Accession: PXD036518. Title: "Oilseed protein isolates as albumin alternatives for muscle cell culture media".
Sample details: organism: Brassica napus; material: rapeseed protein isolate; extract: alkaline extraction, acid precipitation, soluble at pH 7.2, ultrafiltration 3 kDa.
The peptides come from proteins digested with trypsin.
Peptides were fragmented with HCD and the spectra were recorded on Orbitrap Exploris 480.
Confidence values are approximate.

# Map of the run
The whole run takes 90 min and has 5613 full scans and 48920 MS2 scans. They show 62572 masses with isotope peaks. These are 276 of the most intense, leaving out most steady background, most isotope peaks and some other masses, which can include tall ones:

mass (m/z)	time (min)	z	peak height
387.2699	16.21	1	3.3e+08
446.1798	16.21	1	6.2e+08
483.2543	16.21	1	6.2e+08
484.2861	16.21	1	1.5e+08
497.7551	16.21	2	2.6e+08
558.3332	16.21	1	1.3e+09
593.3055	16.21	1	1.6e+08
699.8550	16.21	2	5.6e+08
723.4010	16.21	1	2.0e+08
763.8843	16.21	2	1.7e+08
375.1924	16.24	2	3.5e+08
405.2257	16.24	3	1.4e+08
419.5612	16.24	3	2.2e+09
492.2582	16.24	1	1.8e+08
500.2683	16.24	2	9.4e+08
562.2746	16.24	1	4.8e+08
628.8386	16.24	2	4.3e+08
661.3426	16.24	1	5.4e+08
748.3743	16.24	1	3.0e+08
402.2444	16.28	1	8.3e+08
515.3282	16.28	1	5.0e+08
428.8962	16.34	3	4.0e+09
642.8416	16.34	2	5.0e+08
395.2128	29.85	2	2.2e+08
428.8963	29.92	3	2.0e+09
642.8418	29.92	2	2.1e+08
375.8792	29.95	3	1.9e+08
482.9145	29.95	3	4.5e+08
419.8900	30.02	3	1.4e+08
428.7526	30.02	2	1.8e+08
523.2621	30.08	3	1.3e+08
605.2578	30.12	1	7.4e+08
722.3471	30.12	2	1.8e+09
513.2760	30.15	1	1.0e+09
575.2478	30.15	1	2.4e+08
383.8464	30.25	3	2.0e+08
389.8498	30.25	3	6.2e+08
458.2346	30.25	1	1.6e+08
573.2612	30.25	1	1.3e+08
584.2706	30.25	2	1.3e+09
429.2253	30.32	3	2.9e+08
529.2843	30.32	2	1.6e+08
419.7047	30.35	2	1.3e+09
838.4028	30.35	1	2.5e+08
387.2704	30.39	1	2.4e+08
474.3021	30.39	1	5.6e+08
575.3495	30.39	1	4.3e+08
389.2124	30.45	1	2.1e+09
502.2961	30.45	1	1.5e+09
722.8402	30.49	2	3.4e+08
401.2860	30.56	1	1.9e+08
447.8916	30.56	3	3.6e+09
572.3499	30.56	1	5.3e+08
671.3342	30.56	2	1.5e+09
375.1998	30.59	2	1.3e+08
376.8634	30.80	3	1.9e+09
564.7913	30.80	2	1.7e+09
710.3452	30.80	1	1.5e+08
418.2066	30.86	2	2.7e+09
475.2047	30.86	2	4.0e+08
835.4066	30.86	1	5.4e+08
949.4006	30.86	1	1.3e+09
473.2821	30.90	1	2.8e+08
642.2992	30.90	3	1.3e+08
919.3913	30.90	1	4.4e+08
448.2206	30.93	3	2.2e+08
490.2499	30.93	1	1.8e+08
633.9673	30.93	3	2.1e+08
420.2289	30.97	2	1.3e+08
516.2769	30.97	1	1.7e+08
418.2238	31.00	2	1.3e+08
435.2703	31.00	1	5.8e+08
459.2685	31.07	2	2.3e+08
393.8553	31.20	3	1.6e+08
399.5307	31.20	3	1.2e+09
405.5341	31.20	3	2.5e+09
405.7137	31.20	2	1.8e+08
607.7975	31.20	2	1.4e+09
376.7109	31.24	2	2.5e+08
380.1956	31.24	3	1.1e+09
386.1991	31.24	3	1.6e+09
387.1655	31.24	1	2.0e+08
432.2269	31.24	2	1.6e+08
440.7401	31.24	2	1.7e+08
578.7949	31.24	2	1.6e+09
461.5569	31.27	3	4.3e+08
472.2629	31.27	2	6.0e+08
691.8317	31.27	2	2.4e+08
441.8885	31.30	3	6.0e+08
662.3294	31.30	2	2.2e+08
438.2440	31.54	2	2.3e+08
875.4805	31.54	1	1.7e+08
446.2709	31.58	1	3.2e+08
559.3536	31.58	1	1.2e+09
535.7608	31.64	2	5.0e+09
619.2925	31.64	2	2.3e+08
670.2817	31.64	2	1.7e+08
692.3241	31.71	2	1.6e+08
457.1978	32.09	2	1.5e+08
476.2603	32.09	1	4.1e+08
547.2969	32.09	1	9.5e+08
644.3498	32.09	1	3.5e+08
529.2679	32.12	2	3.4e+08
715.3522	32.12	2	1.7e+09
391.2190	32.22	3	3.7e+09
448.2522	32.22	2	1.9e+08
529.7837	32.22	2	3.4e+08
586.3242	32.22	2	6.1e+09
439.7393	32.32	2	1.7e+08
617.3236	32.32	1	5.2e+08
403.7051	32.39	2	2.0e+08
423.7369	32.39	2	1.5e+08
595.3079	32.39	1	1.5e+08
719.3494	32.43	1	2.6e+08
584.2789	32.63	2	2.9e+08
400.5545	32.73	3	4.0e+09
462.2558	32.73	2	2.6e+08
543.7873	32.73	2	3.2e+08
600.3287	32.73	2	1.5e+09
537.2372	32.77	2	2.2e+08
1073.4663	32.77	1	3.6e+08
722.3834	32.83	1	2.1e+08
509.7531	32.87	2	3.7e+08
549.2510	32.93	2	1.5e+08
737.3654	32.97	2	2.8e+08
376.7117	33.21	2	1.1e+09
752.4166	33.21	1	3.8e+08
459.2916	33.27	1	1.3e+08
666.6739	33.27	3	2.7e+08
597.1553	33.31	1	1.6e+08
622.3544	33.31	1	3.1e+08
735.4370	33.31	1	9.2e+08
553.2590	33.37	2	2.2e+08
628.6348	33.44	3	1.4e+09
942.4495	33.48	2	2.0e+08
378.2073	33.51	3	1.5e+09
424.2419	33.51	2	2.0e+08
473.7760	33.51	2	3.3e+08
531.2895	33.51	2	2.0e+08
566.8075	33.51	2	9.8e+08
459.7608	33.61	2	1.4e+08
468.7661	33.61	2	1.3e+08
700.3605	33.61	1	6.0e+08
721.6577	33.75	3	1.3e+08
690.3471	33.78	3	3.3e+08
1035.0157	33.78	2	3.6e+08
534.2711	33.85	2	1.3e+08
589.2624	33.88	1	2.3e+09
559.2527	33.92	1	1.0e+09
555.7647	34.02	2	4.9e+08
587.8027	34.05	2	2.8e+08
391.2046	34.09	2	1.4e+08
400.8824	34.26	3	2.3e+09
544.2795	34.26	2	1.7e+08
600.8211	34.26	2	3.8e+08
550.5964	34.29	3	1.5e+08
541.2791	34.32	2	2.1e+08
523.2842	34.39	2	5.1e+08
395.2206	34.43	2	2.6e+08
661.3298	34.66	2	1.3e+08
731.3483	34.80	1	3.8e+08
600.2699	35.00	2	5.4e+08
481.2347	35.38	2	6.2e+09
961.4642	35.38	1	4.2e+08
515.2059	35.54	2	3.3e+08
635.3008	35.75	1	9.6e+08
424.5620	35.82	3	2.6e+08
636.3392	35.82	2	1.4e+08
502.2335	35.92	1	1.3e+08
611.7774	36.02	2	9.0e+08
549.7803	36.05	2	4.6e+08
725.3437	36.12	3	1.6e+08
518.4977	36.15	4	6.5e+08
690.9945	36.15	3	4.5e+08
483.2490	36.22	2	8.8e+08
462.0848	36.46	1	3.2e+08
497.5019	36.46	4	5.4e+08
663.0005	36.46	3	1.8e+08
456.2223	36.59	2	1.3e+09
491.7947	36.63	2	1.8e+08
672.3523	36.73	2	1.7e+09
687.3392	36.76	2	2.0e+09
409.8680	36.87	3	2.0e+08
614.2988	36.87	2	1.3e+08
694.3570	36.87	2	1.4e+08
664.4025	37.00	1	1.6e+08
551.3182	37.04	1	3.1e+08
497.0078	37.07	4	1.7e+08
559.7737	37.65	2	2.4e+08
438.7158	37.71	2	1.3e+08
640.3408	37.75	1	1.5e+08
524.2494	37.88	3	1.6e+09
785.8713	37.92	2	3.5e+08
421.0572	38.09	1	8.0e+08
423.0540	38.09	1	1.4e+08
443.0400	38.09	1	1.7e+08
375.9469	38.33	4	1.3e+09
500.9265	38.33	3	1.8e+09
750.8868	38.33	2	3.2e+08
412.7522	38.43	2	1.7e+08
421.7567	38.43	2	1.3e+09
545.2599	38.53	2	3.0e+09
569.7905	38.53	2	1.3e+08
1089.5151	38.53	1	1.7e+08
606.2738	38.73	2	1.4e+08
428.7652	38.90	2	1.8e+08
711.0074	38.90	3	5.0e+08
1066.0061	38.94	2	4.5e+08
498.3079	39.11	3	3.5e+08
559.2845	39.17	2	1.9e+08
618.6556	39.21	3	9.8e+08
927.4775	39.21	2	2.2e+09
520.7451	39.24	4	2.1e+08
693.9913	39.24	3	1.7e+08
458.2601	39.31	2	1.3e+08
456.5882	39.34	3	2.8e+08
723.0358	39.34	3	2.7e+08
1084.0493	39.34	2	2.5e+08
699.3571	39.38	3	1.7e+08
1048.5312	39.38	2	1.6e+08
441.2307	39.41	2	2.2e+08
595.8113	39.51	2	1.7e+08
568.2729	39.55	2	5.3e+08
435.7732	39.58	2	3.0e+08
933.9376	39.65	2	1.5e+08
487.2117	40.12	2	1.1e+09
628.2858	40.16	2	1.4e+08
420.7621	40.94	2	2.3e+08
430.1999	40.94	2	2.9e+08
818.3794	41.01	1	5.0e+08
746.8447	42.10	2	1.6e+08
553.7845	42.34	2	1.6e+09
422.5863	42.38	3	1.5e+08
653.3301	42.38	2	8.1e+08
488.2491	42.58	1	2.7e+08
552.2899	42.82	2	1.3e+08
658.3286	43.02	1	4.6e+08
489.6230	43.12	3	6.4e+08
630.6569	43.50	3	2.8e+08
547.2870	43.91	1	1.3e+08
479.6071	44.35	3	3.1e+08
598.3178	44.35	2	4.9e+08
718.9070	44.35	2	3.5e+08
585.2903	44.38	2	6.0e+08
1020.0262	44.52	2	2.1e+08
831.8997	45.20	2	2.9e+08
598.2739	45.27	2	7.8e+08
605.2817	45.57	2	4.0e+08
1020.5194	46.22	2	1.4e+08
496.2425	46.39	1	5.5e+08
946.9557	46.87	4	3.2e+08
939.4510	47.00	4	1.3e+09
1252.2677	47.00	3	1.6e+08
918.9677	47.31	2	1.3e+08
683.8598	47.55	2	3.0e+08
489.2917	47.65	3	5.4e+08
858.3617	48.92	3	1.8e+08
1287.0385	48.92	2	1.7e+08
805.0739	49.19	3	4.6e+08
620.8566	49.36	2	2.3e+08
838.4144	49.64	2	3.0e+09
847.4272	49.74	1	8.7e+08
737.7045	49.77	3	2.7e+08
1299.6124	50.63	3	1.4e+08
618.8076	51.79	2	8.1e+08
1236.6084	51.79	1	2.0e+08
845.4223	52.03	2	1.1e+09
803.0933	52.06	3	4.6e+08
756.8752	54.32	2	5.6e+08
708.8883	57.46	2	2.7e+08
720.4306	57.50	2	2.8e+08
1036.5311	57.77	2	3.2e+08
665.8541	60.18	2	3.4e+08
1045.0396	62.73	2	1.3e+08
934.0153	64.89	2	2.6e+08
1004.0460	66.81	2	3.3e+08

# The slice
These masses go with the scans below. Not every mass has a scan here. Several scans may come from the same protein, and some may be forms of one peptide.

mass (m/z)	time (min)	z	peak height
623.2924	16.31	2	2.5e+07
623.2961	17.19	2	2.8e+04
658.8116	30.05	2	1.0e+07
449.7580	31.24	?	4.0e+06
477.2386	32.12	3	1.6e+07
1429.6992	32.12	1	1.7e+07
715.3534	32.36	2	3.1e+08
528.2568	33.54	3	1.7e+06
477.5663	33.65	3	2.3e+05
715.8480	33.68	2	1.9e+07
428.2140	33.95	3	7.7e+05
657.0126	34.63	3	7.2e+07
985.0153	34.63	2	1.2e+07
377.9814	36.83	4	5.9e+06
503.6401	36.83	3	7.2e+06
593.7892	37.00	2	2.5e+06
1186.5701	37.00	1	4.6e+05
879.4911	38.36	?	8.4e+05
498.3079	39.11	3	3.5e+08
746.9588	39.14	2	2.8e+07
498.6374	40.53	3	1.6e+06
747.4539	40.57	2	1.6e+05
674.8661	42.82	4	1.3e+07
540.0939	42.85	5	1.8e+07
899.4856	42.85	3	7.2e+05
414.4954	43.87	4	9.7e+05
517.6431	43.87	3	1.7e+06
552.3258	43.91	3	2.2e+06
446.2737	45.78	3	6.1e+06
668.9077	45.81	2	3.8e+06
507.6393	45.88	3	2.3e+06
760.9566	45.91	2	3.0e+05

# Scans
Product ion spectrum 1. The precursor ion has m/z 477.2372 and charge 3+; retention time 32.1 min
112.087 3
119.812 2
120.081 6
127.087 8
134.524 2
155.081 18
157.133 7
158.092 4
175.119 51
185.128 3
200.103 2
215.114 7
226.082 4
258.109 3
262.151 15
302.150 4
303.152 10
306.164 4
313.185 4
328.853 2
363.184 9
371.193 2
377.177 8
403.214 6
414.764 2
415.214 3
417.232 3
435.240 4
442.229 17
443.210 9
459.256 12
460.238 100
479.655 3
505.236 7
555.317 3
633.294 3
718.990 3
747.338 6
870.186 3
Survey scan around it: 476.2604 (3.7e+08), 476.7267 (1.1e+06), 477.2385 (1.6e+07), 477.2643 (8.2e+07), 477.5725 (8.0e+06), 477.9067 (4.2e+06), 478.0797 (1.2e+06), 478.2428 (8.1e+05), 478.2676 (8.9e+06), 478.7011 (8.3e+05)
Ions assigned: y1 (175.119); y2 (262.151); y3 (377.177); y4 (505.236); y5 (633.294); y6 (747.338); b2 (185.128); b3 (313.185); b4 (442.229); b5 (555.317); y1-NH3 (158.092); a2 (157.133); int(QEL) (371.193); imm. R-NH3 (112.087)
Shortlist:
1) LAQELQNQQDSR (secure)

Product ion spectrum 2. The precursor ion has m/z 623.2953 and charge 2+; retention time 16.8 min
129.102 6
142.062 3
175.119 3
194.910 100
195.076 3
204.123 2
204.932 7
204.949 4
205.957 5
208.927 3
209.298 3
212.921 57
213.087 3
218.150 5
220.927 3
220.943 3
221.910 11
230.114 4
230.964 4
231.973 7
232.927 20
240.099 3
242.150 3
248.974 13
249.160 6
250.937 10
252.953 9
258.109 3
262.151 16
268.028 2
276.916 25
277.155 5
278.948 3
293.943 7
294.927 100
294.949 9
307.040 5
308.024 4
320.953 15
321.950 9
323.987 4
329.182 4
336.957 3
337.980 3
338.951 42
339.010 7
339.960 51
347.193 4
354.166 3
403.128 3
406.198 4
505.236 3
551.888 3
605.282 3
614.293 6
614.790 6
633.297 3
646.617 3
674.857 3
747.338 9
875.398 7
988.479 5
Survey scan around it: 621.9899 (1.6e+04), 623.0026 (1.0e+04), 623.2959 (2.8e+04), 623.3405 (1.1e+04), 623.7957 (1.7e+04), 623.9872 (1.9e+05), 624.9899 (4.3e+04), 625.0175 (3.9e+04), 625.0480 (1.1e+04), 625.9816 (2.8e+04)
Relative to scan 1, the neutral mass is about 184.11 Da lighter. Recurring here: scan 1's y1, y2, y4, y5 and y6. Shifted by that mass: that scan's b4 to 258.109 (b2 here).
Ions assigned: y1 (175.119); y2 (262.151); y4 (505.236); y5 (633.297); y6 (747.338); y7 (875.398); y8 (988.479); b2 (258.109); b2-H2O (240.099); b3-NH3 (354.166); a2 (230.114); p-H2O++ (614.293); p-NH3++ (614.790)
Shortlist:
1) QELQNQQDSR (probable)

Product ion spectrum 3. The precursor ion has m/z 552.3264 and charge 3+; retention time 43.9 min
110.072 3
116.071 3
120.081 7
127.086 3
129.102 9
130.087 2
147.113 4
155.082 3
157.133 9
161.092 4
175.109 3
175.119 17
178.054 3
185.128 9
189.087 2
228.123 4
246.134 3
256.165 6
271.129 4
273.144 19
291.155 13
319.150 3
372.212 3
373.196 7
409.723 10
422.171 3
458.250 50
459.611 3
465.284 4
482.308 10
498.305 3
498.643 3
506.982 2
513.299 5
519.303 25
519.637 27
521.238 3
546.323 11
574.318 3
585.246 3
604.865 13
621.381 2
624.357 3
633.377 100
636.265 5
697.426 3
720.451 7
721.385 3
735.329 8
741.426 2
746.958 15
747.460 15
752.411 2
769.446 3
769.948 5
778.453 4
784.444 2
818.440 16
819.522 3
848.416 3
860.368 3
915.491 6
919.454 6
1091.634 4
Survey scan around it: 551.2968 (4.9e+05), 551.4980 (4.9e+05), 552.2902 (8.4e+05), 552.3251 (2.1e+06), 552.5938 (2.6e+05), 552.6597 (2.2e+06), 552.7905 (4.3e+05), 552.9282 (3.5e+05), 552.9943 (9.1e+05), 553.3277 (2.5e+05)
Ions assigned: y1 (175.119); y4 (482.308); y10++ (604.865); y11++ (633.377); y12++ (778.453); y12+++ (519.303); y4-NH3 (465.284); y5-NH3 (621.381); y6-NH3 (720.451); y7-NH3 (819.522); b2-H2O (372.212); b2-NH3 (373.196); p-H2O+++ (546.323); imm. F (120.081); y12+++ iso1 (519.637)
Shortlist:
1) VK(+162.05)GPFQVVRPPLR (uncertain)

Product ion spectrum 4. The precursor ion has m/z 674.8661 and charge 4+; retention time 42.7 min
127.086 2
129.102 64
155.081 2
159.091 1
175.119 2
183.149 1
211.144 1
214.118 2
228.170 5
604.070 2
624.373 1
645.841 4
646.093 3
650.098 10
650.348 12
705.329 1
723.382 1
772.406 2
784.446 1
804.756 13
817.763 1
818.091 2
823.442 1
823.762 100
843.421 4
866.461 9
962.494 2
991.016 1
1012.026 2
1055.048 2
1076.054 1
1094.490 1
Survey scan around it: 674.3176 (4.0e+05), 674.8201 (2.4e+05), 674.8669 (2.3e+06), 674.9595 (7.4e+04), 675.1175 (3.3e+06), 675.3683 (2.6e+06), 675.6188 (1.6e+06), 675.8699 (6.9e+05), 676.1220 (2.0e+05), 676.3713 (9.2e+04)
Ions assigned: y1 (175.119); y5 (705.329); y8 (1094.490); y13++ (843.421); y17+++ (723.382); y18+++ (772.406); y19+++ (804.756); y20+++ (823.762); y21+++ (866.461); y21++++ (650.098); b2 (228.170); y15-NH3++ (962.494); y16-NH3++ (1012.026); y17-NH3++ (1076.054); b2-NH3 (211.144); int(GP-CO) (127.086); int(GP) (155.081); imm. W (159.091); y21++++ iso1 (650.348)
Shortlist:
1) VKGPFQVVRPPLRQPYESEQWR (probable)

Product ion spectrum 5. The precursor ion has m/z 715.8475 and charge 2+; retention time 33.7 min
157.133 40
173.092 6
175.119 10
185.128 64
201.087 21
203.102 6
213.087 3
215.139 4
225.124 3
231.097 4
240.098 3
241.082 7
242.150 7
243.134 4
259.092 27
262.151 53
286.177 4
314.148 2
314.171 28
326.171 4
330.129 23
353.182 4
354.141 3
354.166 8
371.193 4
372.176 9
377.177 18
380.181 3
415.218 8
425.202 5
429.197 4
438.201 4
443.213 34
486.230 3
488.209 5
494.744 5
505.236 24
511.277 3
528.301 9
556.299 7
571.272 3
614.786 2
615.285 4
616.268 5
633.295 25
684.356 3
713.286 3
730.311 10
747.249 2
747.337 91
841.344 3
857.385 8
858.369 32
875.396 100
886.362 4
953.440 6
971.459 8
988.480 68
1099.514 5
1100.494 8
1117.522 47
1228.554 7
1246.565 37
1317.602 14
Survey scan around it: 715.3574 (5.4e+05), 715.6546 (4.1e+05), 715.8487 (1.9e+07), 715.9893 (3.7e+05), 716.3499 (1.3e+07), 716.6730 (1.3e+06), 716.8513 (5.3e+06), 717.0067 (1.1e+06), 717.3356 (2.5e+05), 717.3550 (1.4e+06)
Against scan 1, this peptide measures about 0.99 Da heavier. The peaks in common include that scan's b2, y1, y2, y3, y4, y5 and y6. Moved by the same mass: scan 1's b3 to 314.171, b4 to 443.213, b5 to 556.299.
Ions assigned: y1 (175.119); y2 (262.151); y3 (377.177); y4 (505.236); y5 (633.295); y6 (747.337); y7 (875.396); y7++ (438.201); y8 (988.480); y8++ (494.744); y9 (1117.522); y10 (1246.565); y11 (1317.602); b2 (185.128); b3 (314.171); b4 (443.213); b5 (556.299); b6 (684.356); y4-NH3 (488.209); y5-H2O (615.285); y5-NH3 (616.268); y6-NH3 (730.311); y7-H2O (857.385); y7-NH3 (858.369); y7-H2O++ (429.197); y8-NH3 (971.459); y8-NH3++ (486.230); y9-H2O (1099.514); y9-NH3 (1100.494); y10-H2O (1228.554); y10-H2O++ (614.786); b4-H2O (425.202); a2 (157.133); a3 (286.177); a4 (415.218); a5 (528.301); int(AQ(+0.98)-CO) (173.092); int(AQ(+0.98)) (201.087); int(EL-CO) (215.139); int(EL-H2O) (225.124); int(Q(+0.98)E-CO) (231.097); int(Q(+0.98)E-H2O) (241.082); int(LQ) (242.150); int(EL) (243.134); int(Q(+0.98)E) (259.092); int(AQ(+0.98)E) (330.129); int(ELQ-H2O) (353.182); int(Q(+0.98)EL-H2O) (354.166); int(ELQ) (371.193); int(Q(+0.98)EL) (372.176)
Shortlist:
1) LAQ(+0.98)ELQNQQDSR (secure)

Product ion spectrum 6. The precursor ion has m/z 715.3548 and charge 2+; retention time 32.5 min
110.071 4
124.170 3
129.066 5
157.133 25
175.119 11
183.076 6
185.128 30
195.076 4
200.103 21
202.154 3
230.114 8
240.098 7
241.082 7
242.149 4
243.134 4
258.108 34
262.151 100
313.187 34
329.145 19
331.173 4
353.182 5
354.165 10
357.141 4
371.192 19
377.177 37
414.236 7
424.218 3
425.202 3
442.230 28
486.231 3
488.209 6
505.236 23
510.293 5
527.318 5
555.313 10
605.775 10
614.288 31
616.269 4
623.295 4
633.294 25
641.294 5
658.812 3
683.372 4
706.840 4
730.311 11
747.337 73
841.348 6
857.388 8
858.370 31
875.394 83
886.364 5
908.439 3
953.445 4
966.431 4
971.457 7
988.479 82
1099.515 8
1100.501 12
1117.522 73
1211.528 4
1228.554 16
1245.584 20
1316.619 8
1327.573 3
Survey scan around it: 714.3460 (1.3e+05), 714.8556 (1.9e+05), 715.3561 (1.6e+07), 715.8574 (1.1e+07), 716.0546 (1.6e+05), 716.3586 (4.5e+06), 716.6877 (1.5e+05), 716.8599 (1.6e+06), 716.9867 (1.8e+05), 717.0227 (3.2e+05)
The same neutral mass as scan 1, at another charge and at about the same time. The peaks in common include scan 1's b4, b5, y1, y2, y3, y4, y5 and y6.
Ions assigned: y1 (175.119); y2 (262.151); y3 (377.177); y4 (505.236); y5 (633.294); y6 (747.337); y7 (875.394); y8 (988.479); y9 (1117.522); y10 (1245.584); y10++ (623.295); y11 (1316.619); y11++ (658.812); b2 (185.128); b3 (313.187); b4 (442.230); b5 (555.313); b6 (683.372); y4-NH3 (488.209); y5-NH3 (616.269); y6-NH3 (730.311); y7-H2O (857.388); y7-NH3 (858.370); y8-NH3 (971.457); y8-NH3++ (486.231); y9-H2O (1099.515); y9-NH3 (1100.501); y10-NH3 (1228.554); y10-H2O++ (614.288); b4-H2O (424.218); b4-NH3 (425.202); b8-NH3 (908.439); a2 (157.133); a4 (414.236); a5 (527.318); p-NH3++ (706.840); int(AQ) (200.103); int(QE-CO) (230.114); int(QE-H2O) (240.098); int(LQ) (242.149); int(EL) (243.134); int(QE) (258.108); int(AQE) (329.145); int(QEL-H2O) (353.182); int(QEL) (371.192)
Shortlist:
1) LAQELQNQQDSR (secure)

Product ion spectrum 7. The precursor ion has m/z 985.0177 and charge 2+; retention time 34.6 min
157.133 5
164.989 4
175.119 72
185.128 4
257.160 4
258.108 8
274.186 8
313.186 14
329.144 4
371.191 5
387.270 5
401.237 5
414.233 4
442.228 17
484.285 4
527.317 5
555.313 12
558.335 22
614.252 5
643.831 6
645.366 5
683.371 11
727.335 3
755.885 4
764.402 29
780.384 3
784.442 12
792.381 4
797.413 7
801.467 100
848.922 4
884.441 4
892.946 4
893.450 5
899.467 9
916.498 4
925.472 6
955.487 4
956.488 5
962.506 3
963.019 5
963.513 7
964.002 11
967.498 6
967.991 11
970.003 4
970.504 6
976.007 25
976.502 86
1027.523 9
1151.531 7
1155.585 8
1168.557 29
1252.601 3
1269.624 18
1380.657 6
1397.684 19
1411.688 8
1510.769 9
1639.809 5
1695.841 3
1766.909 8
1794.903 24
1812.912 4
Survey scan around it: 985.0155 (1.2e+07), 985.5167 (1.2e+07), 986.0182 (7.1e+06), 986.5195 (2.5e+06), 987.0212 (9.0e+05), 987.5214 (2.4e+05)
Against scan 6, this peptide measures about 539.33 Da heavier. Recurring here: scan 6's b2, b3, b4, b5, b6 and y1. Shifted by that mass, divided by the ion's charge: scan 6's y2 to 801.467 (y7 here), y3 to 916.498 (y8 here), y10++ to 892.946 (y15++ here).
Ions assigned: y1 (175.119); y2 (274.186); y3 (387.270); y5 (558.335); y7 (801.467); y8 (916.498); y11++ (643.831); y13++ (764.402); y15++ (892.946); b2 (185.128); b3 (313.186); b4 (442.228); b5 (555.313); b6 (683.371); b7 (797.413); b8 (925.472); b10 (1168.557); b12 (1411.688); b15 (1695.841); b16 (1794.903); y2-NH3 (257.160); y4-NH3 (484.285); y7-NH3 (784.442); y8-NH3 (899.467); y9-NH3 (1027.523); y10-NH3 (1155.585); y11-NH3 (1269.624); y12-NH3 (1397.684); y13-NH3 (1510.769); y13-NH3++ (755.885); y14-NH3 (1639.809); y15-NH3++ (884.441); b7-NH3 (780.384); b10-NH3 (1151.531); a2 (157.133); a4 (414.233); a5 (527.317); a16 (1766.909); p-H2O++ (976.007); p-NH3++ (976.502); int(QE) (258.108); int(AQE) (329.144); int(QEL) (371.191); y15++ iso1 (893.450)
Shortlist:
1) LAQELQNQQDSRGNIVR (secure)

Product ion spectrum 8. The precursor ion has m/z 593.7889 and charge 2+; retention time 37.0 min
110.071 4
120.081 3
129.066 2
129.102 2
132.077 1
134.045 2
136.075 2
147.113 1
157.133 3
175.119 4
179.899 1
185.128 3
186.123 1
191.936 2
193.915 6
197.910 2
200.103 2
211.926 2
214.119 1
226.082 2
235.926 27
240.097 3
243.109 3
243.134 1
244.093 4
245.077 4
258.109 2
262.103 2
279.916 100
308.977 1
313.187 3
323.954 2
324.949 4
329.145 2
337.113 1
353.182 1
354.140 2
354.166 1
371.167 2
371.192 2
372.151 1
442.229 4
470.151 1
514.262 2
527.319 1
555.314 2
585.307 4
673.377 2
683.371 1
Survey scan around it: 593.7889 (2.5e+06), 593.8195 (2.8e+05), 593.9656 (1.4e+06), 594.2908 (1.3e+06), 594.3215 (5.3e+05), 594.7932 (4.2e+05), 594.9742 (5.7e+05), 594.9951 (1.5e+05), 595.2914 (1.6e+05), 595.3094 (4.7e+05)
Against scan 1, the neutral mass is about 243.13 Da lighter. Shared peaks include scan 1's b2, b3, b4 and b5. Moved by the same mass: scan 1's y3 to 134.045 (y1 here), y4 to 262.103 (y2 here).
Ions assigned: y1 (134.045); y2 (262.103); b2 (185.128); b3 (313.187); b4 (442.229); b5 (555.314); b6 (683.371); y2-H2O (244.093); y2-NH3 (245.077); y3-H2O (372.151); a2 (157.133); a5 (527.319)
Shortlist:
1) LAQELQNQQD (probable)

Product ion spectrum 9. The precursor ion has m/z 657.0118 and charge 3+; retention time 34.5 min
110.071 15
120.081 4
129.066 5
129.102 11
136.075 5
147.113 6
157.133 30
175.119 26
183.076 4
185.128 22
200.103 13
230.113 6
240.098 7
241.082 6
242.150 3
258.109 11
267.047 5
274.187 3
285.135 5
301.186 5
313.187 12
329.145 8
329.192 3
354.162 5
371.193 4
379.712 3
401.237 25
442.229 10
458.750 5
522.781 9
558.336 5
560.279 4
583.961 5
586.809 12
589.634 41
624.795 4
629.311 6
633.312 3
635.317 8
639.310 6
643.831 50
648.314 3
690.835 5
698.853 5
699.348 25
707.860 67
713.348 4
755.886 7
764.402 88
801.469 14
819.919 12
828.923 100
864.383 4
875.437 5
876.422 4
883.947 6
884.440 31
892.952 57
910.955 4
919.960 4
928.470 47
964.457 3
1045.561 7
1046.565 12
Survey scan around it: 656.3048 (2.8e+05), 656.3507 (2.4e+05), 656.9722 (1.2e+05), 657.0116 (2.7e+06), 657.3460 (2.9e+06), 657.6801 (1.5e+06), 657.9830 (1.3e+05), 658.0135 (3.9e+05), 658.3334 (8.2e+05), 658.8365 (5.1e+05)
Same neutral mass as scan 7, in a different charge state and at about the same time. Recurring here: that scan's b4, y1, y2, y5, y7, y11++, y13++ and y15++.
Ions assigned: y1 (175.119); y2 (274.187); y5 (558.336); y7 (801.469); y7++ (401.237); y8++ (458.750); y9++ (522.781); y10++ (586.809); y11++ (643.831); y12++ (707.860); y13++ (764.402); y14++ (828.923); y15++ (892.952); y16++ (928.470); b2 (185.128); b3 (313.187); b4 (442.229); y11-NH3++ (635.317); y12-H2O++ (698.853); y12-NH3++ (699.348); y13-NH3++ (755.886); y14-H2O++ (819.919); y15-H2O++ (883.947); y15-NH3++ (884.440); y16-NH3++ (919.960); a2 (157.133); int(AQ) (200.103); int(QE-CO) (230.113); int(QE-H2O) (240.098); int(LQ) (242.150); int(QE) (258.109); int(AQE) (329.145); int(QEL) (371.193)
Shortlist:
1) LAQELQNQQDSRGNIVR (secure)

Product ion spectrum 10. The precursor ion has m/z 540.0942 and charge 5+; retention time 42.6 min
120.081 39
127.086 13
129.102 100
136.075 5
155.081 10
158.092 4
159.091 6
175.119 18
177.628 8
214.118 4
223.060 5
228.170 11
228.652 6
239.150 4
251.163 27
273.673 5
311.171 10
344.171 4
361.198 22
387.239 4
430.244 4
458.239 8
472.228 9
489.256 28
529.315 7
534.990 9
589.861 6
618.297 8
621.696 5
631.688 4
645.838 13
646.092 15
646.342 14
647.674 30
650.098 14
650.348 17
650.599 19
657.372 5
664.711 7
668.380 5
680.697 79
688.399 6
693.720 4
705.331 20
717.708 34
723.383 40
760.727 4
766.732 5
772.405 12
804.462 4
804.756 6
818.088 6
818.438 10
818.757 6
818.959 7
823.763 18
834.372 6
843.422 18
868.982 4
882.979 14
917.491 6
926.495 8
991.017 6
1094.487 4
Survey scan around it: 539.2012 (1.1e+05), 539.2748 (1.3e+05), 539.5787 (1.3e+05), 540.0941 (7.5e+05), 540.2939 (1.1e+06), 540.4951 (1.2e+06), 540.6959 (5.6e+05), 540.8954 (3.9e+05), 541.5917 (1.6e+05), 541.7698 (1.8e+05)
The same neutral mass as scan 4, at another charge and at about the same time. Recurring here: scan 4's y1, y5, y8, y13++, y17+++, y18+++, y19+++ and y20+++.
Ions assigned: y1 (175.119); y2 (361.198); y3 (489.256); y4 (618.297); y5 (705.331); y6 (834.372); y8 (1094.487); y13++ (843.422); y15+++ (647.674); y16+++ (680.697); y17+++ (723.383); y18+++ (772.405); y19+++ (804.756); y20+++ (823.763); b2 (228.170); b5 (529.315); b6 (657.372); b14+++ (534.990); b16+++ (621.696); b17+++ (664.711); b18+++ (693.720); y1-NH3 (158.092); y2-NH3 (344.171); y3-NH3 (472.228); int(GP-CO) (127.086); int(GP) (155.081); int(KGPF) (430.244); imm. F (120.081); imm. Y (136.075); imm. W (159.091)
Shortlist:
1) VKGPFQVVRPPLRQPYESEQWR (secure)

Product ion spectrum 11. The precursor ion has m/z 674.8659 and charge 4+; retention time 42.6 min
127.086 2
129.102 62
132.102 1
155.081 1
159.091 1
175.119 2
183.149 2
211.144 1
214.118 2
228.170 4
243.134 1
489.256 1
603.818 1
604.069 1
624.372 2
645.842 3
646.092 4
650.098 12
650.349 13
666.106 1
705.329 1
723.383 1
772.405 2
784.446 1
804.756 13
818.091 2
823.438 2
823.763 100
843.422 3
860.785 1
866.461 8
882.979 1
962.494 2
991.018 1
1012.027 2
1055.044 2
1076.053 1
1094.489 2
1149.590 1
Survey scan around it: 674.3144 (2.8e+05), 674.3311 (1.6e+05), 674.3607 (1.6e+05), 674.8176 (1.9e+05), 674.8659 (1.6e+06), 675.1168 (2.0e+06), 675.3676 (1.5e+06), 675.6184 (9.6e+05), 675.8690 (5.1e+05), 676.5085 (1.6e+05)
Same neutral mass as scan 10, in a different charge state and at about the same time. Recurring here: that scan's y3, y5, y8, y13++, y17+++, y18+++, y19+++ and y20+++.
Ions assigned: y1 (175.119); y3 (489.256); y5 (705.329); y8 (1094.489); y13++ (843.422); y17+++ (723.383); y18+++ (772.405); y19+++ (804.756); y19++++ (603.818); y20+++ (823.763); y21+++ (866.461); y21++++ (650.098); b2 (228.170); y15-NH3++ (962.494); y16-NH3++ (1012.027); y17-NH3++ (1076.053); y18-NH3++ (1149.590); b2-NH3 (211.144); int(GP-CO) (127.086); int(GP) (155.081); imm. W (159.091); y19++++ iso1 (604.069); y21++++ iso1 (650.349)
Shortlist:
1) VKGPFQVVRPPLRQPYESEQWR (probable)

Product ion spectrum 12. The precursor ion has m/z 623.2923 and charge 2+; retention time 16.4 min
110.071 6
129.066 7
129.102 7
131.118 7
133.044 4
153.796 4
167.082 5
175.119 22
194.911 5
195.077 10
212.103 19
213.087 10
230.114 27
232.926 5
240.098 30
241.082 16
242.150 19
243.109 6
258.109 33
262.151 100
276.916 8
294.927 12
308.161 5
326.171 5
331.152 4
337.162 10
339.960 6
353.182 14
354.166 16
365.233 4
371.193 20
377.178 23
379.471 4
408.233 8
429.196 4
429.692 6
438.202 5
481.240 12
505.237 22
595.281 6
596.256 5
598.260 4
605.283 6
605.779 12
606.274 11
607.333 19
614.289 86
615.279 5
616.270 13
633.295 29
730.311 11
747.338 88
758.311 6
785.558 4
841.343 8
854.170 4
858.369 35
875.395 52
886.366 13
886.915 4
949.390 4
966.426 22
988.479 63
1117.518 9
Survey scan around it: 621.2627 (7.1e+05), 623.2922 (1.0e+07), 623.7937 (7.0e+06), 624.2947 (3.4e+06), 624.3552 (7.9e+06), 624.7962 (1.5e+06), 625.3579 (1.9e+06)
Same precursor as scan 2 and at about the same time. The peaks in common include that scan's b2, y1, y2, y4, y5, y6, y7 and y8.
Ions assigned: y1 (175.119); y2 (262.151); y3 (377.178); y4 (505.237); y5 (633.295); y6 (747.338); y7 (875.395); y7++ (438.202); y8 (988.479); y9 (1117.518); b2 (258.109); b3 (371.193); y5-H2O (615.279); y5-NH3 (616.270); y6-NH3 (730.311); y7-NH3 (858.369); y7-H2O++ (429.196); y7-NH3++ (429.692); b2-H2O (240.098); b2-NH3 (241.082); b3-H2O (353.182); b3-NH3 (354.166); b4-H2O (481.240); b5-H2O (595.281); b8-H2O (966.426); a2 (230.114); p-H2O++ (614.289); int(LQ) (242.150); int(QN) (243.109)
Shortlist:
1) QELQNQQDSR (secure)

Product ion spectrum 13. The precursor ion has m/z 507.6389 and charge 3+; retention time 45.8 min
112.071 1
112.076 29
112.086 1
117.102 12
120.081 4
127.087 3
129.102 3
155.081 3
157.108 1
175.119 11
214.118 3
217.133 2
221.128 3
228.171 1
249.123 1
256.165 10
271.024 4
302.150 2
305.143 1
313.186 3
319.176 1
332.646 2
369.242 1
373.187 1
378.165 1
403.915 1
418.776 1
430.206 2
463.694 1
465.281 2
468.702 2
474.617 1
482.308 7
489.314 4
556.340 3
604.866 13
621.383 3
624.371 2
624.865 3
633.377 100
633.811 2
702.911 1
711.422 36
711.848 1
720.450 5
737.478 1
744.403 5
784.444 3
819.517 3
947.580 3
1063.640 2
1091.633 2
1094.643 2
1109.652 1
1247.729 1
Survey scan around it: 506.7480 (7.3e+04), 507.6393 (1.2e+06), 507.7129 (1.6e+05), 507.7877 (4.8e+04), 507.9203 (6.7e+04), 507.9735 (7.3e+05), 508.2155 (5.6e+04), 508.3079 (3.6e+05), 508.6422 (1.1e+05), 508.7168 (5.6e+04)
Ions assigned: y1 (175.119); y4 (482.308); y6 (737.478); y6++ (369.242); y7++ (418.776); y9++ (556.340); y10++ (604.866); y11++ (633.377); y12++ (711.422); y12+++ (474.617); b2 (256.165); b3 (313.186); y1-H2O (157.108); y4-NH3 (465.281); y5-NH3 (621.383); y6-NH3 (720.450); y7-NH3 (819.517); y8-NH3 (947.580); y9-NH3 (1094.643); y11-NH3++ (624.865); y12-NH3++ (702.911); a2 (228.171); int(GP-CO) (127.087); int(GP) (155.081); int(K(+27.99)G) (214.118); int(GPF) (302.150); int(PFQ) (373.187); int(GPFQ) (430.206); imm. R-NH3 (112.086); imm. F (120.081)
Shortlist:
1) VK(+27.99)GPFQVVRPPLR (probable)

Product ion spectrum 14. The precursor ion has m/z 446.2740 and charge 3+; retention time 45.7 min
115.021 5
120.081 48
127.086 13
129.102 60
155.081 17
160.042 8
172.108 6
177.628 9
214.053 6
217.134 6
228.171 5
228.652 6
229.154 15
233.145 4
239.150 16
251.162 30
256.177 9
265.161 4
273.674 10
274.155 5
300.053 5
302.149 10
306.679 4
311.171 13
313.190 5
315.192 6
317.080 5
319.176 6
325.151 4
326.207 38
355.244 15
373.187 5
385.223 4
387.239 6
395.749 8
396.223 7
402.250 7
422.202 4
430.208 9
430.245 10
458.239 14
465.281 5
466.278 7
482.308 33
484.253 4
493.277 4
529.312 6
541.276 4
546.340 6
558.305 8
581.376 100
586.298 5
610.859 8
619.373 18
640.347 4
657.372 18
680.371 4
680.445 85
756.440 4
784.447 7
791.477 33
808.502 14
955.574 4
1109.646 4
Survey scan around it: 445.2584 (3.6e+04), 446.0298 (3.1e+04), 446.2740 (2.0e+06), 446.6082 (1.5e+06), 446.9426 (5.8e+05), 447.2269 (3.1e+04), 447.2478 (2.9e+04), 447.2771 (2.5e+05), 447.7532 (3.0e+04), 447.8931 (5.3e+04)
Compared with scan 10, this peptide measures about 1359.63 Da lighter. Recurring here: scan 10's b2, b5 and b6.
Ions assigned: y2 (229.154); y3 (326.207); y4 (482.308); y5 (581.376); y6 (680.445); y7 (808.502); y8 (955.574); y10 (1109.646); y11++ (619.373); b2 (228.171); b5 (529.312); b5++ (265.161); b6 (657.372); b7 (756.440); y4-NH3 (465.281); y4-NH3++ (233.145); y7-NH3 (791.477); y11-NH3++ (610.859); b6-NH3 (640.347); int(GP-CO) (127.086); int(GP) (155.081); int(VR) (256.177); int(GPF) (302.149); int(VVR) (355.244); int(PFQ) (373.187); int(GPFQ) (430.208); int(KGPF) (430.245); imm. F (120.081)
Shortlist:
1) VKGPFQVVRPPL (secure)

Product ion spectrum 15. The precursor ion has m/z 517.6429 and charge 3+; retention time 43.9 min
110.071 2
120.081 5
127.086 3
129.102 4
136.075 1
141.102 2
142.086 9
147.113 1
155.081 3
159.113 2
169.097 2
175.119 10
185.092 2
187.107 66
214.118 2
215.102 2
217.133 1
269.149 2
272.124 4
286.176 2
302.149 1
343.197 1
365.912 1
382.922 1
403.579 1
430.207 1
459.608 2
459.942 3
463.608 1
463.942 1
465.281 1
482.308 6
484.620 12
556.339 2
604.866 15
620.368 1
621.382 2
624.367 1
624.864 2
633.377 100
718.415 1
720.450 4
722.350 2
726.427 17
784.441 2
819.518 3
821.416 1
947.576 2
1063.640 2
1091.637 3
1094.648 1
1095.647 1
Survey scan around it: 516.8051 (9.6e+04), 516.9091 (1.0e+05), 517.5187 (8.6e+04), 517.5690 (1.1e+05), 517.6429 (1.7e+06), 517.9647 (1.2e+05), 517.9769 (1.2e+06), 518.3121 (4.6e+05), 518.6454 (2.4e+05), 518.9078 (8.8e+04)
Relative to scan 13, this peptide measures about 30.01 Da heavier. Recurring here: that scan's y1, y4, y9++, y10++ and y11++. Moved by the same mass, divided by the ion's charge: that scan's b2 to 286.176, b3 to 343.197, y12++ to 726.427, y12+++ to 484.620.
Ions assigned: y1 (175.119); y4 (482.308); y9++ (556.339); y10++ (604.866); y10+++ (403.579); y11++ (633.377); y12++ (726.427); y12+++ (484.620); b2 (286.176); b3 (343.197); y4-NH3 (465.281); y5-NH3 (621.382); y6-NH3 (720.450); y7-NH3 (819.518); y8-NH3 (947.576); y9-NH3 (1094.648); y11-NH3++ (624.864); b2-NH3 (269.149); int(GP-CO) (127.086); int(GP) (155.081); int(GPF) (302.149); int(GPFQ) (430.207); imm. F (120.081); y9-NH3 iso1 (1095.647)
Shortlist:
1) VK(+58.01)GPFQVVRPPLR (favoured)

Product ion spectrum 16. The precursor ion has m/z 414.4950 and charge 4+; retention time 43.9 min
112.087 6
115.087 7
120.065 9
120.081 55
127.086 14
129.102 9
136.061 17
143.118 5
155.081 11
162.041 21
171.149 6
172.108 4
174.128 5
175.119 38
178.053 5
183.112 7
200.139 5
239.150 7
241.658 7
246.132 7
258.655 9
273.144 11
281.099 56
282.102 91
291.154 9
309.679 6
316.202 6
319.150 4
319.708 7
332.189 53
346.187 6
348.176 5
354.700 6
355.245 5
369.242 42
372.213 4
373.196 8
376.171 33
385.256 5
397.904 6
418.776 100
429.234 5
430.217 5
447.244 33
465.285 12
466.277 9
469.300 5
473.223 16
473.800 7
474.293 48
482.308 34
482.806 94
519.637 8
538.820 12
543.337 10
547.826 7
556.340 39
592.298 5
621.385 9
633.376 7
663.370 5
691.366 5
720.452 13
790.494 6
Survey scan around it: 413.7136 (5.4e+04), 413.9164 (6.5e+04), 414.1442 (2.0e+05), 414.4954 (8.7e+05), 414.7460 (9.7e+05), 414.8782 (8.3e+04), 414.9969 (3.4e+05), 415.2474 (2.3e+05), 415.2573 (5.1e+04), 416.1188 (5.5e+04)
Against scan 13, the neutral mass is about 134.06 Da heavier. Recurring here: scan 13's y1, y4, y6++, y7++, y9++ and y11++. Moved by the same mass: that scan's b3 to 447.244.
Ions assigned: y1 (175.119); y3 (385.256); y4 (482.308); y4++ (241.658); y5++ (319.708); y6++ (369.242); y7++ (418.776); y8++ (482.806); y9++ (556.340); y11++ (633.376); b3 (447.244); b5 (691.366); b5++ (346.187); y4-NH3 (465.285); y5-NH3 (621.385); y6-NH3 (720.452); y8-NH3++ (474.293); y9-NH3++ (547.826); b2-H2O (372.213); b2-NH3 (373.196); b3-H2O (429.234); b3-NH3 (430.217); a5 (663.370); int(GP-CO) (127.086); int(GP) (155.081); int(K(+162.05)G) (348.176); int(VVR) (355.245); int(K(+162.05)GPF) (592.298); imm. R-NH3 (112.087); imm. F (120.081)
Shortlist:
1) VK(+162.05)GPFQVVRPPLR (favoured)

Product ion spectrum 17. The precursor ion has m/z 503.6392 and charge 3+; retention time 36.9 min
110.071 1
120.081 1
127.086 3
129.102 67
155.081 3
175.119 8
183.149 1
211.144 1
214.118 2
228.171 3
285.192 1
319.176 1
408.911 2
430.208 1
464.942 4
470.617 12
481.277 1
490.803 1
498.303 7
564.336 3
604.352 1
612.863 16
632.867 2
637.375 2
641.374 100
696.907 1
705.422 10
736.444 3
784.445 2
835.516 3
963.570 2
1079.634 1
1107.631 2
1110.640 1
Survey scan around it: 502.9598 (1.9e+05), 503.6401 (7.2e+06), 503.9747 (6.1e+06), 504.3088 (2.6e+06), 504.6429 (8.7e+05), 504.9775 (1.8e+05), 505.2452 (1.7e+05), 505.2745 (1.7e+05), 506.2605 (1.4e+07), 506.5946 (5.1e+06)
Ions assigned: y1 (175.119); y4 (498.303); y8++ (490.803); y9++ (564.336); y10++ (612.863); y10+++ (408.911); y11++ (641.374); y12++ (705.422); y12+++ (470.617); b2 (228.171); b3 (285.192); y4-NH3 (481.277); y5-NH3 (637.375); y6-NH3 (736.444); y7-NH3 (835.516); y8-NH3 (963.570); y9-NH3 (1110.640); y10-NH3++ (604.352); y11-NH3++ (632.867); y12-NH3++ (696.907); b2-NH3 (211.144); b10-NH3 (1107.631); int(GP-CO) (127.086); int(GP) (155.081); int(GPFQ) (430.208); imm. F (120.081)
Shortlist:
1) VKGPFQVVRP(+15.99)PLR (uncertain)
2) VKGPFQVVRPP(+15.99)LR (outside chance)
Positional isomers that this scan does not fully resolve.

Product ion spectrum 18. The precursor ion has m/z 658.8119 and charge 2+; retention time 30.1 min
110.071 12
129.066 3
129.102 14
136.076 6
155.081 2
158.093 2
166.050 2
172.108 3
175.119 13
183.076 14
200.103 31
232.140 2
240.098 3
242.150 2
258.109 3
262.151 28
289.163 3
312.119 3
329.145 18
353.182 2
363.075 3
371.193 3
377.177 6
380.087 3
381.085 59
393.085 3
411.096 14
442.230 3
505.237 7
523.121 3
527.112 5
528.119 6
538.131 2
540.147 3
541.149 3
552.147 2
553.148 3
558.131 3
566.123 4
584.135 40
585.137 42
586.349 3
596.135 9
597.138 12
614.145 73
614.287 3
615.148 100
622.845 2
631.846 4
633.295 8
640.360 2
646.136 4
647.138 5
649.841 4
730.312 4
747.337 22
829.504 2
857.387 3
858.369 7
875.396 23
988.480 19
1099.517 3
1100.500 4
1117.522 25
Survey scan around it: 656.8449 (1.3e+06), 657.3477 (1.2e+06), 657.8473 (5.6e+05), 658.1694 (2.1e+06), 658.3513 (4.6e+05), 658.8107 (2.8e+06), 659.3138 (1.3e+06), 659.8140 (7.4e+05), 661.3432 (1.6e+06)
Compared with scan 2, this peptide measures about 71.03 Da heavier. The peaks in common include that scan's y1, y2, y4, y5, y6, y7 and y8. Moved by the same mass: that scan's b2 to 329.145 (b3 here).
Ions assigned: y1 (175.119); y2 (262.151); y3 (377.177); y4 (505.237); y5 (633.295); y6 (747.337); y7 (875.396); y8 (988.480); y9 (1117.522); b2 (200.103); b3 (329.145); b4 (442.230); y1-NH3 (158.093); y6-NH3 (730.312); y7-H2O (857.387); y7-NH3 (858.369); y9-H2O (1099.517); y9-NH3 (1100.500); y10-H2O++ (614.287); b2-NH3 (183.076); b3-NH3 (312.119); a2 (172.108); int(QEL-H2O) (353.182); int(QEL) (371.193)
Shortlist:
1) AQELQNQQDSR (secure)

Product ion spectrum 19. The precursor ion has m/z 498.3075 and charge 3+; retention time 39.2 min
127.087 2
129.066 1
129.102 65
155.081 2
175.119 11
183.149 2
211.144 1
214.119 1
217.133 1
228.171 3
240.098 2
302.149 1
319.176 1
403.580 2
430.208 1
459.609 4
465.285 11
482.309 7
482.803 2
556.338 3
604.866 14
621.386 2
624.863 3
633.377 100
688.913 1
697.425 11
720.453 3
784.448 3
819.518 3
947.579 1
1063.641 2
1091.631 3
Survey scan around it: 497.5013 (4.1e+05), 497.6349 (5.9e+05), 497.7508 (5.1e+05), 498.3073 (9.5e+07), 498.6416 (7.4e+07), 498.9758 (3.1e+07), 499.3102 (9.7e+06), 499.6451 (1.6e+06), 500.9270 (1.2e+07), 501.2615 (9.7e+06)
Compared with scan 13, the neutral mass is about 27.99 Da lighter. Recurring here: that scan's y1, y4, y9++, y10++ and y11++. Moved by the same mass, divided by the ion's charge: that scan's b2 to 228.171, y12++ to 697.425.
Ions assigned: y1 (175.119); y4 (482.309); y8++ (482.803); y9++ (556.338); y10++ (604.866); y10+++ (403.580); y11++ (633.377); y12++ (697.425); b2 (228.171); y4-NH3 (465.285); y5-NH3 (621.386); y6-NH3 (720.453); y7-NH3 (819.518); y8-NH3 (947.579); y11-NH3++ (624.863); y12-NH3++ (688.913); b2-NH3 (211.144); b10-NH3 (1091.631); int(GP-CO) (127.087); int(GP) (155.081); int(GPF) (302.149); int(GPFQ) (430.208)
Shortlist:
1) VKGPFQVVRPPLR (secure)

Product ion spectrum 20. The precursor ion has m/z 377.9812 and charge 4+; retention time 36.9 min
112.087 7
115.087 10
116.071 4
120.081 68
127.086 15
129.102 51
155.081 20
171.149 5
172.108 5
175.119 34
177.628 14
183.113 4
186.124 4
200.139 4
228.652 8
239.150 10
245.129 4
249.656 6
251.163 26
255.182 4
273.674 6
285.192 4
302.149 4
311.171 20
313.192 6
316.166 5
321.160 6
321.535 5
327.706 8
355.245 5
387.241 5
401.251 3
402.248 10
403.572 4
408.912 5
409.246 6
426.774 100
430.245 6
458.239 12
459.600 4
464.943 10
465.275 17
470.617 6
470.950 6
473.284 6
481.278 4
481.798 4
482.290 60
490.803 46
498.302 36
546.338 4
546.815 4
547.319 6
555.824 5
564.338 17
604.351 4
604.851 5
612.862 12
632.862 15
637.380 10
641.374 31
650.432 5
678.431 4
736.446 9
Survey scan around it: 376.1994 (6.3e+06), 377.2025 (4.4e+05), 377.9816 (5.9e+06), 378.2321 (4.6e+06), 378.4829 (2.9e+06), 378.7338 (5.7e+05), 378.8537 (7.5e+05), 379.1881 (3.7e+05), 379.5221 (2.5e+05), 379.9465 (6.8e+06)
Against scan 19, this peptide measures about 16.00 Da heavier. The peaks in common include scan 19's y1. Moved by the same mass, divided by the ion's charge: that scan's y4 to 498.302, y8++ to 490.803, y9++ to 564.338, y10++ to 612.862, y10+++ to 408.912.
Ions assigned: y1 (175.119); y3 (401.251); y4 (498.302); y4++ (249.656); y5++ (327.706); y7++ (426.774); y8++ (490.803); y9++ (564.338); y10++ (612.862); y10+++ (408.912); y11++ (641.374); y12+++ (470.617); b3 (285.192); y4-NH3 (481.278); y5-NH3 (637.380); y6-NH3 (736.446); y8-NH3++ (482.290); y9-NH3++ (555.824); y10-NH3++ (604.351); y11-NH3++ (632.862); b4-NH3++ (183.113); int(GP-CO) (127.086); int(GP) (155.081); int(KG) (186.124); int(PF) (245.129); int(GPF) (302.149); int(VVR) (355.245); int(KGPF) (430.245); imm. R-NH3 (112.087); imm. F (120.081); y10+++ iso1 (409.246); y12+++ iso1 (470.950); y10-NH3++ iso1 (604.851)
Shortlist:
1) VKGPFQVVRPP(+15.99)LR (favoured)
2) VKGPFQVVRP(+15.99)PLR (outside chance)
Positional isomers that this scan does not fully resolve.

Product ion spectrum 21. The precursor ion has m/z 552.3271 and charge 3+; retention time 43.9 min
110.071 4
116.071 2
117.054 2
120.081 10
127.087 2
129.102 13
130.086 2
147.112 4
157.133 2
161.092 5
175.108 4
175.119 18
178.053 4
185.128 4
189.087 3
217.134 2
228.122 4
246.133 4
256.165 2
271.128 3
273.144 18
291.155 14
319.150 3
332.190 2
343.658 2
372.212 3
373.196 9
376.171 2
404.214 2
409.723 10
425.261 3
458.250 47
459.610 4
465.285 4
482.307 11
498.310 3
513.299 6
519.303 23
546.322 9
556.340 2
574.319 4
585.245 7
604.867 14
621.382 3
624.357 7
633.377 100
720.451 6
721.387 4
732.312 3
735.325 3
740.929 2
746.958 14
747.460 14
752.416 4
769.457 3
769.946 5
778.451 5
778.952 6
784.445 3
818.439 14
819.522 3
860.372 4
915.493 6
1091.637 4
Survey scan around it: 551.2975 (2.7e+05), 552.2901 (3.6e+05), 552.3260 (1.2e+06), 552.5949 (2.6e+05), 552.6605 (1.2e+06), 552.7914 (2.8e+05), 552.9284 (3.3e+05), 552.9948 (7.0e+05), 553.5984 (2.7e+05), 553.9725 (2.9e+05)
Against scan 19, the neutral mass is about 162.06 Da heavier. Recurring here: that scan's y1, y4, y9++, y10++ and y11++. Shifted by that mass, divided by the ion's charge: scan 19's y12++ to 778.451.
Ions assigned: y1 (175.119); y4 (482.307); y9++ (556.340); y10++ (604.867); y11++ (633.377); y12++ (778.451); y12+++ (519.303); b12++ (740.929); y4-NH3 (465.285); y5-NH3 (621.382); y6-NH3 (720.451); y7-NH3 (819.522); b2-H2O (372.212); b2-NH3 (373.196); p-H2O+++ (546.322); imm. F (120.081); y12++ iso1 (778.952)
Shortlist:
1) VK(+162.05)GPFQVVRPPLR (probable)

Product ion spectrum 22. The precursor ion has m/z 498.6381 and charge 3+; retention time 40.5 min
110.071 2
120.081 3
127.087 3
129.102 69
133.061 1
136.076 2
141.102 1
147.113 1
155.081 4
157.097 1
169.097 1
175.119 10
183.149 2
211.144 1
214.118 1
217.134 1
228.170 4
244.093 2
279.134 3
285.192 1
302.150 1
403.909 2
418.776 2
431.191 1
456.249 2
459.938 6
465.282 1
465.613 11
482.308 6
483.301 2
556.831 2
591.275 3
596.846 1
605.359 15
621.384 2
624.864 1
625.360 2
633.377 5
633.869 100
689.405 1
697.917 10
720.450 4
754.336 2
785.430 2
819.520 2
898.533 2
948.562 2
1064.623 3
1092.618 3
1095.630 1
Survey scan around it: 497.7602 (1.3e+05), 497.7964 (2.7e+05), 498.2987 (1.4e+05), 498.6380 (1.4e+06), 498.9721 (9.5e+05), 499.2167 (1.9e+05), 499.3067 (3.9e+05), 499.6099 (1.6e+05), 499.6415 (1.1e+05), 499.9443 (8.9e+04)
Against scan 19, the neutral mass is about 0.99 Da heavier. Recurring here: that scan's b2, y1 and y4. Moved by the same mass, divided by the ion's charge: that scan's y8++ to 483.301, y9++ to 556.831, y10++ to 605.359, y10+++ to 403.909, y11++ to 633.869.
Ions assigned: y1 (175.119); y4 (482.308); y7++ (418.776); y8++ (483.301); y9++ (556.831); y10++ (605.359); y10+++ (403.909); y11++ (633.869); y12++ (697.917); y12+++ (465.613); b2 (228.170); b3 (285.192); y4-NH3 (465.282); y5-NH3 (621.384); y6-NH3 (720.450); y7-NH3 (819.520); y8-NH3 (948.562); y9-NH3 (1095.630); y10-NH3++ (596.846); y11-NH3++ (625.360); y12-NH3++ (689.405); b2-NH3 (211.144); b10-NH3 (1092.618); int(GP-CO) (127.087); int(GP) (155.081); int(GPF) (302.150); int(GPFQ(+0.98)) (431.191); imm. F (120.081)
Shortlist:
1) VKGPFQ(+0.98)VVRPPLR (secure)

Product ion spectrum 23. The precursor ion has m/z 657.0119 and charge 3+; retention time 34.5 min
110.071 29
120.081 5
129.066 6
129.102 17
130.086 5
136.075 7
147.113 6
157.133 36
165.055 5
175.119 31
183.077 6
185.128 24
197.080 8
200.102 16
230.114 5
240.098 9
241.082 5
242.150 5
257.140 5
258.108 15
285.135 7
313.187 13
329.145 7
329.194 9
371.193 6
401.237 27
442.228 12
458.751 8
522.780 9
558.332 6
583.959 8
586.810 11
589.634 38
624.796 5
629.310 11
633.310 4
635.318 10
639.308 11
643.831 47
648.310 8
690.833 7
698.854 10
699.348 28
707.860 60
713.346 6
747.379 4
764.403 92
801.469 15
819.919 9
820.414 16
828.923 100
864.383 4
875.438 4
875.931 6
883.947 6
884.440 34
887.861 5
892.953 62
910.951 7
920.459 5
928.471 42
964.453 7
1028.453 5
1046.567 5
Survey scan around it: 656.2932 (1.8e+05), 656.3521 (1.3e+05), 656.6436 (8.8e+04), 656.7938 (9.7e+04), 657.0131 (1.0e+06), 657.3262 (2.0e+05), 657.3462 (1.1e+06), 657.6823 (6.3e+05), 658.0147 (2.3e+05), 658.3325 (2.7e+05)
Same precursor as scan 9 and at about the same time. Recurring here: that scan's y9++, y10++, y11++, y12++, y13++, y14++, y15++ and y16++.
Ions assigned: y1 (175.119); y5 (558.332); y7 (801.469); y7++ (401.237); y8++ (458.751); y9++ (522.780); y10++ (586.810); y11++ (643.831); y12++ (707.860); y13++ (764.403); y14++ (828.923); y15++ (892.953); y16++ (928.471); b2 (185.128); b3 (313.187); b4 (442.228); y11-NH3++ (635.318); y12-H2O++ (698.854); y12-NH3++ (699.348); y14-H2O++ (819.919); y14-NH3++ (820.414); y15-H2O++ (883.947); y15-NH3++ (884.440); a2 (157.133); int(AQ) (200.102); int(QE-CO) (230.114); int(QE-H2O) (240.098); int(LQ) (242.150); int(QE) (258.108); int(AQE) (329.145); int(QEL) (371.193)
Shortlist:
1) LAQELQNQQDSRGNIVR (secure)

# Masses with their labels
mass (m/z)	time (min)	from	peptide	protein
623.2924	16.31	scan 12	QELQNQQDSR	CRU1
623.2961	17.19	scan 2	QELQNQQDSR	CRU1
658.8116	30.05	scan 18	AQELQNQQDSR	CRU1
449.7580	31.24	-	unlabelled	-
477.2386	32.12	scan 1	LAQELQNQQDSR	CRU1
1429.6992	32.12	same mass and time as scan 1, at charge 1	LAQELQNQQDSR	CRU1
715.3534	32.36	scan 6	LAQELQNQQDSR	CRU1
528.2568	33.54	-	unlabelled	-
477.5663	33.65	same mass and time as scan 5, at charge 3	LAQ(+0.98)ELQNQQDSR	CRU1
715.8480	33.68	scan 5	LAQ(+0.98)ELQNQQDSR	CRU1
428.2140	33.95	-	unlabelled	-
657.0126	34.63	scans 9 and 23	LAQELQNQQDSRGNIVR	CRU1
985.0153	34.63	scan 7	LAQELQNQQDSRGNIVR	CRU1
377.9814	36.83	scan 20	VKGPFQVVRPP(+15.99)LR (uncertain)	CRU1, if the peptide is right
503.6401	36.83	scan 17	VKGPFQVVRP(+15.99)PLR (only a guess)	CRU1, if the peptide is right
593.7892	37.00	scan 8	LAQELQNQQD	CRU1
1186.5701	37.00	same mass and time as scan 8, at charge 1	LAQELQNQQD	CRU1
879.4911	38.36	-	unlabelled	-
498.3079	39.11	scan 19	VKGPFQVVRPPLR	CRU1
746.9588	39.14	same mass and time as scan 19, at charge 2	VKGPFQVVRPPLR	CRU1
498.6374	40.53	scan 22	VKGPFQ(+0.98)VVRPPLR	CRU1
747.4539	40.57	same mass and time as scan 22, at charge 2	VKGPFQ(+0.98)VVRPPLR	CRU1
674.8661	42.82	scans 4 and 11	VKGPFQVVRPPLRQPYESEQWR	CRU1
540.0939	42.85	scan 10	VKGPFQVVRPPLRQPYESEQWR	CRU1
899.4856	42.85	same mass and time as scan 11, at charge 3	VKGPFQVVRPPLRQPYESEQWR	CRU1
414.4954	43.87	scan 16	VK(+162.05)GPFQVVRPPLR (uncertain)	CRU1, if the peptide is right
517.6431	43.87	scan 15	VK(+58.01)GPFQVVRPPLR (uncertain)	CRU1, if the peptide is right
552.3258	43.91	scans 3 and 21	VK(+162.05)GPFQVVRPPLR	CRU1
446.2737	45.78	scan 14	VKGPFQVVRPPL	CRU1
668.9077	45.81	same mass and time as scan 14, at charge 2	VKGPFQVVRPPL	CRU1
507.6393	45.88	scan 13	VK(+27.99)GPFQVVRPPLR	CRU1
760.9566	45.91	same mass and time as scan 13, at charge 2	VK(+27.99)GPFQVVRPPLR	CRU1

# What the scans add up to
- Scans 1, 2, 4, 5, 6, 7, 8, 9, 10, 11, 12, 13, 14, 18, 19, 21, 22 and 23: 8 peptides of Cruciferin CRU1 (CRU1, P33525). These scans cover residues 269-307 of its 509 residues. Scans 3, 15, 16, 17 and 20 may belong here too.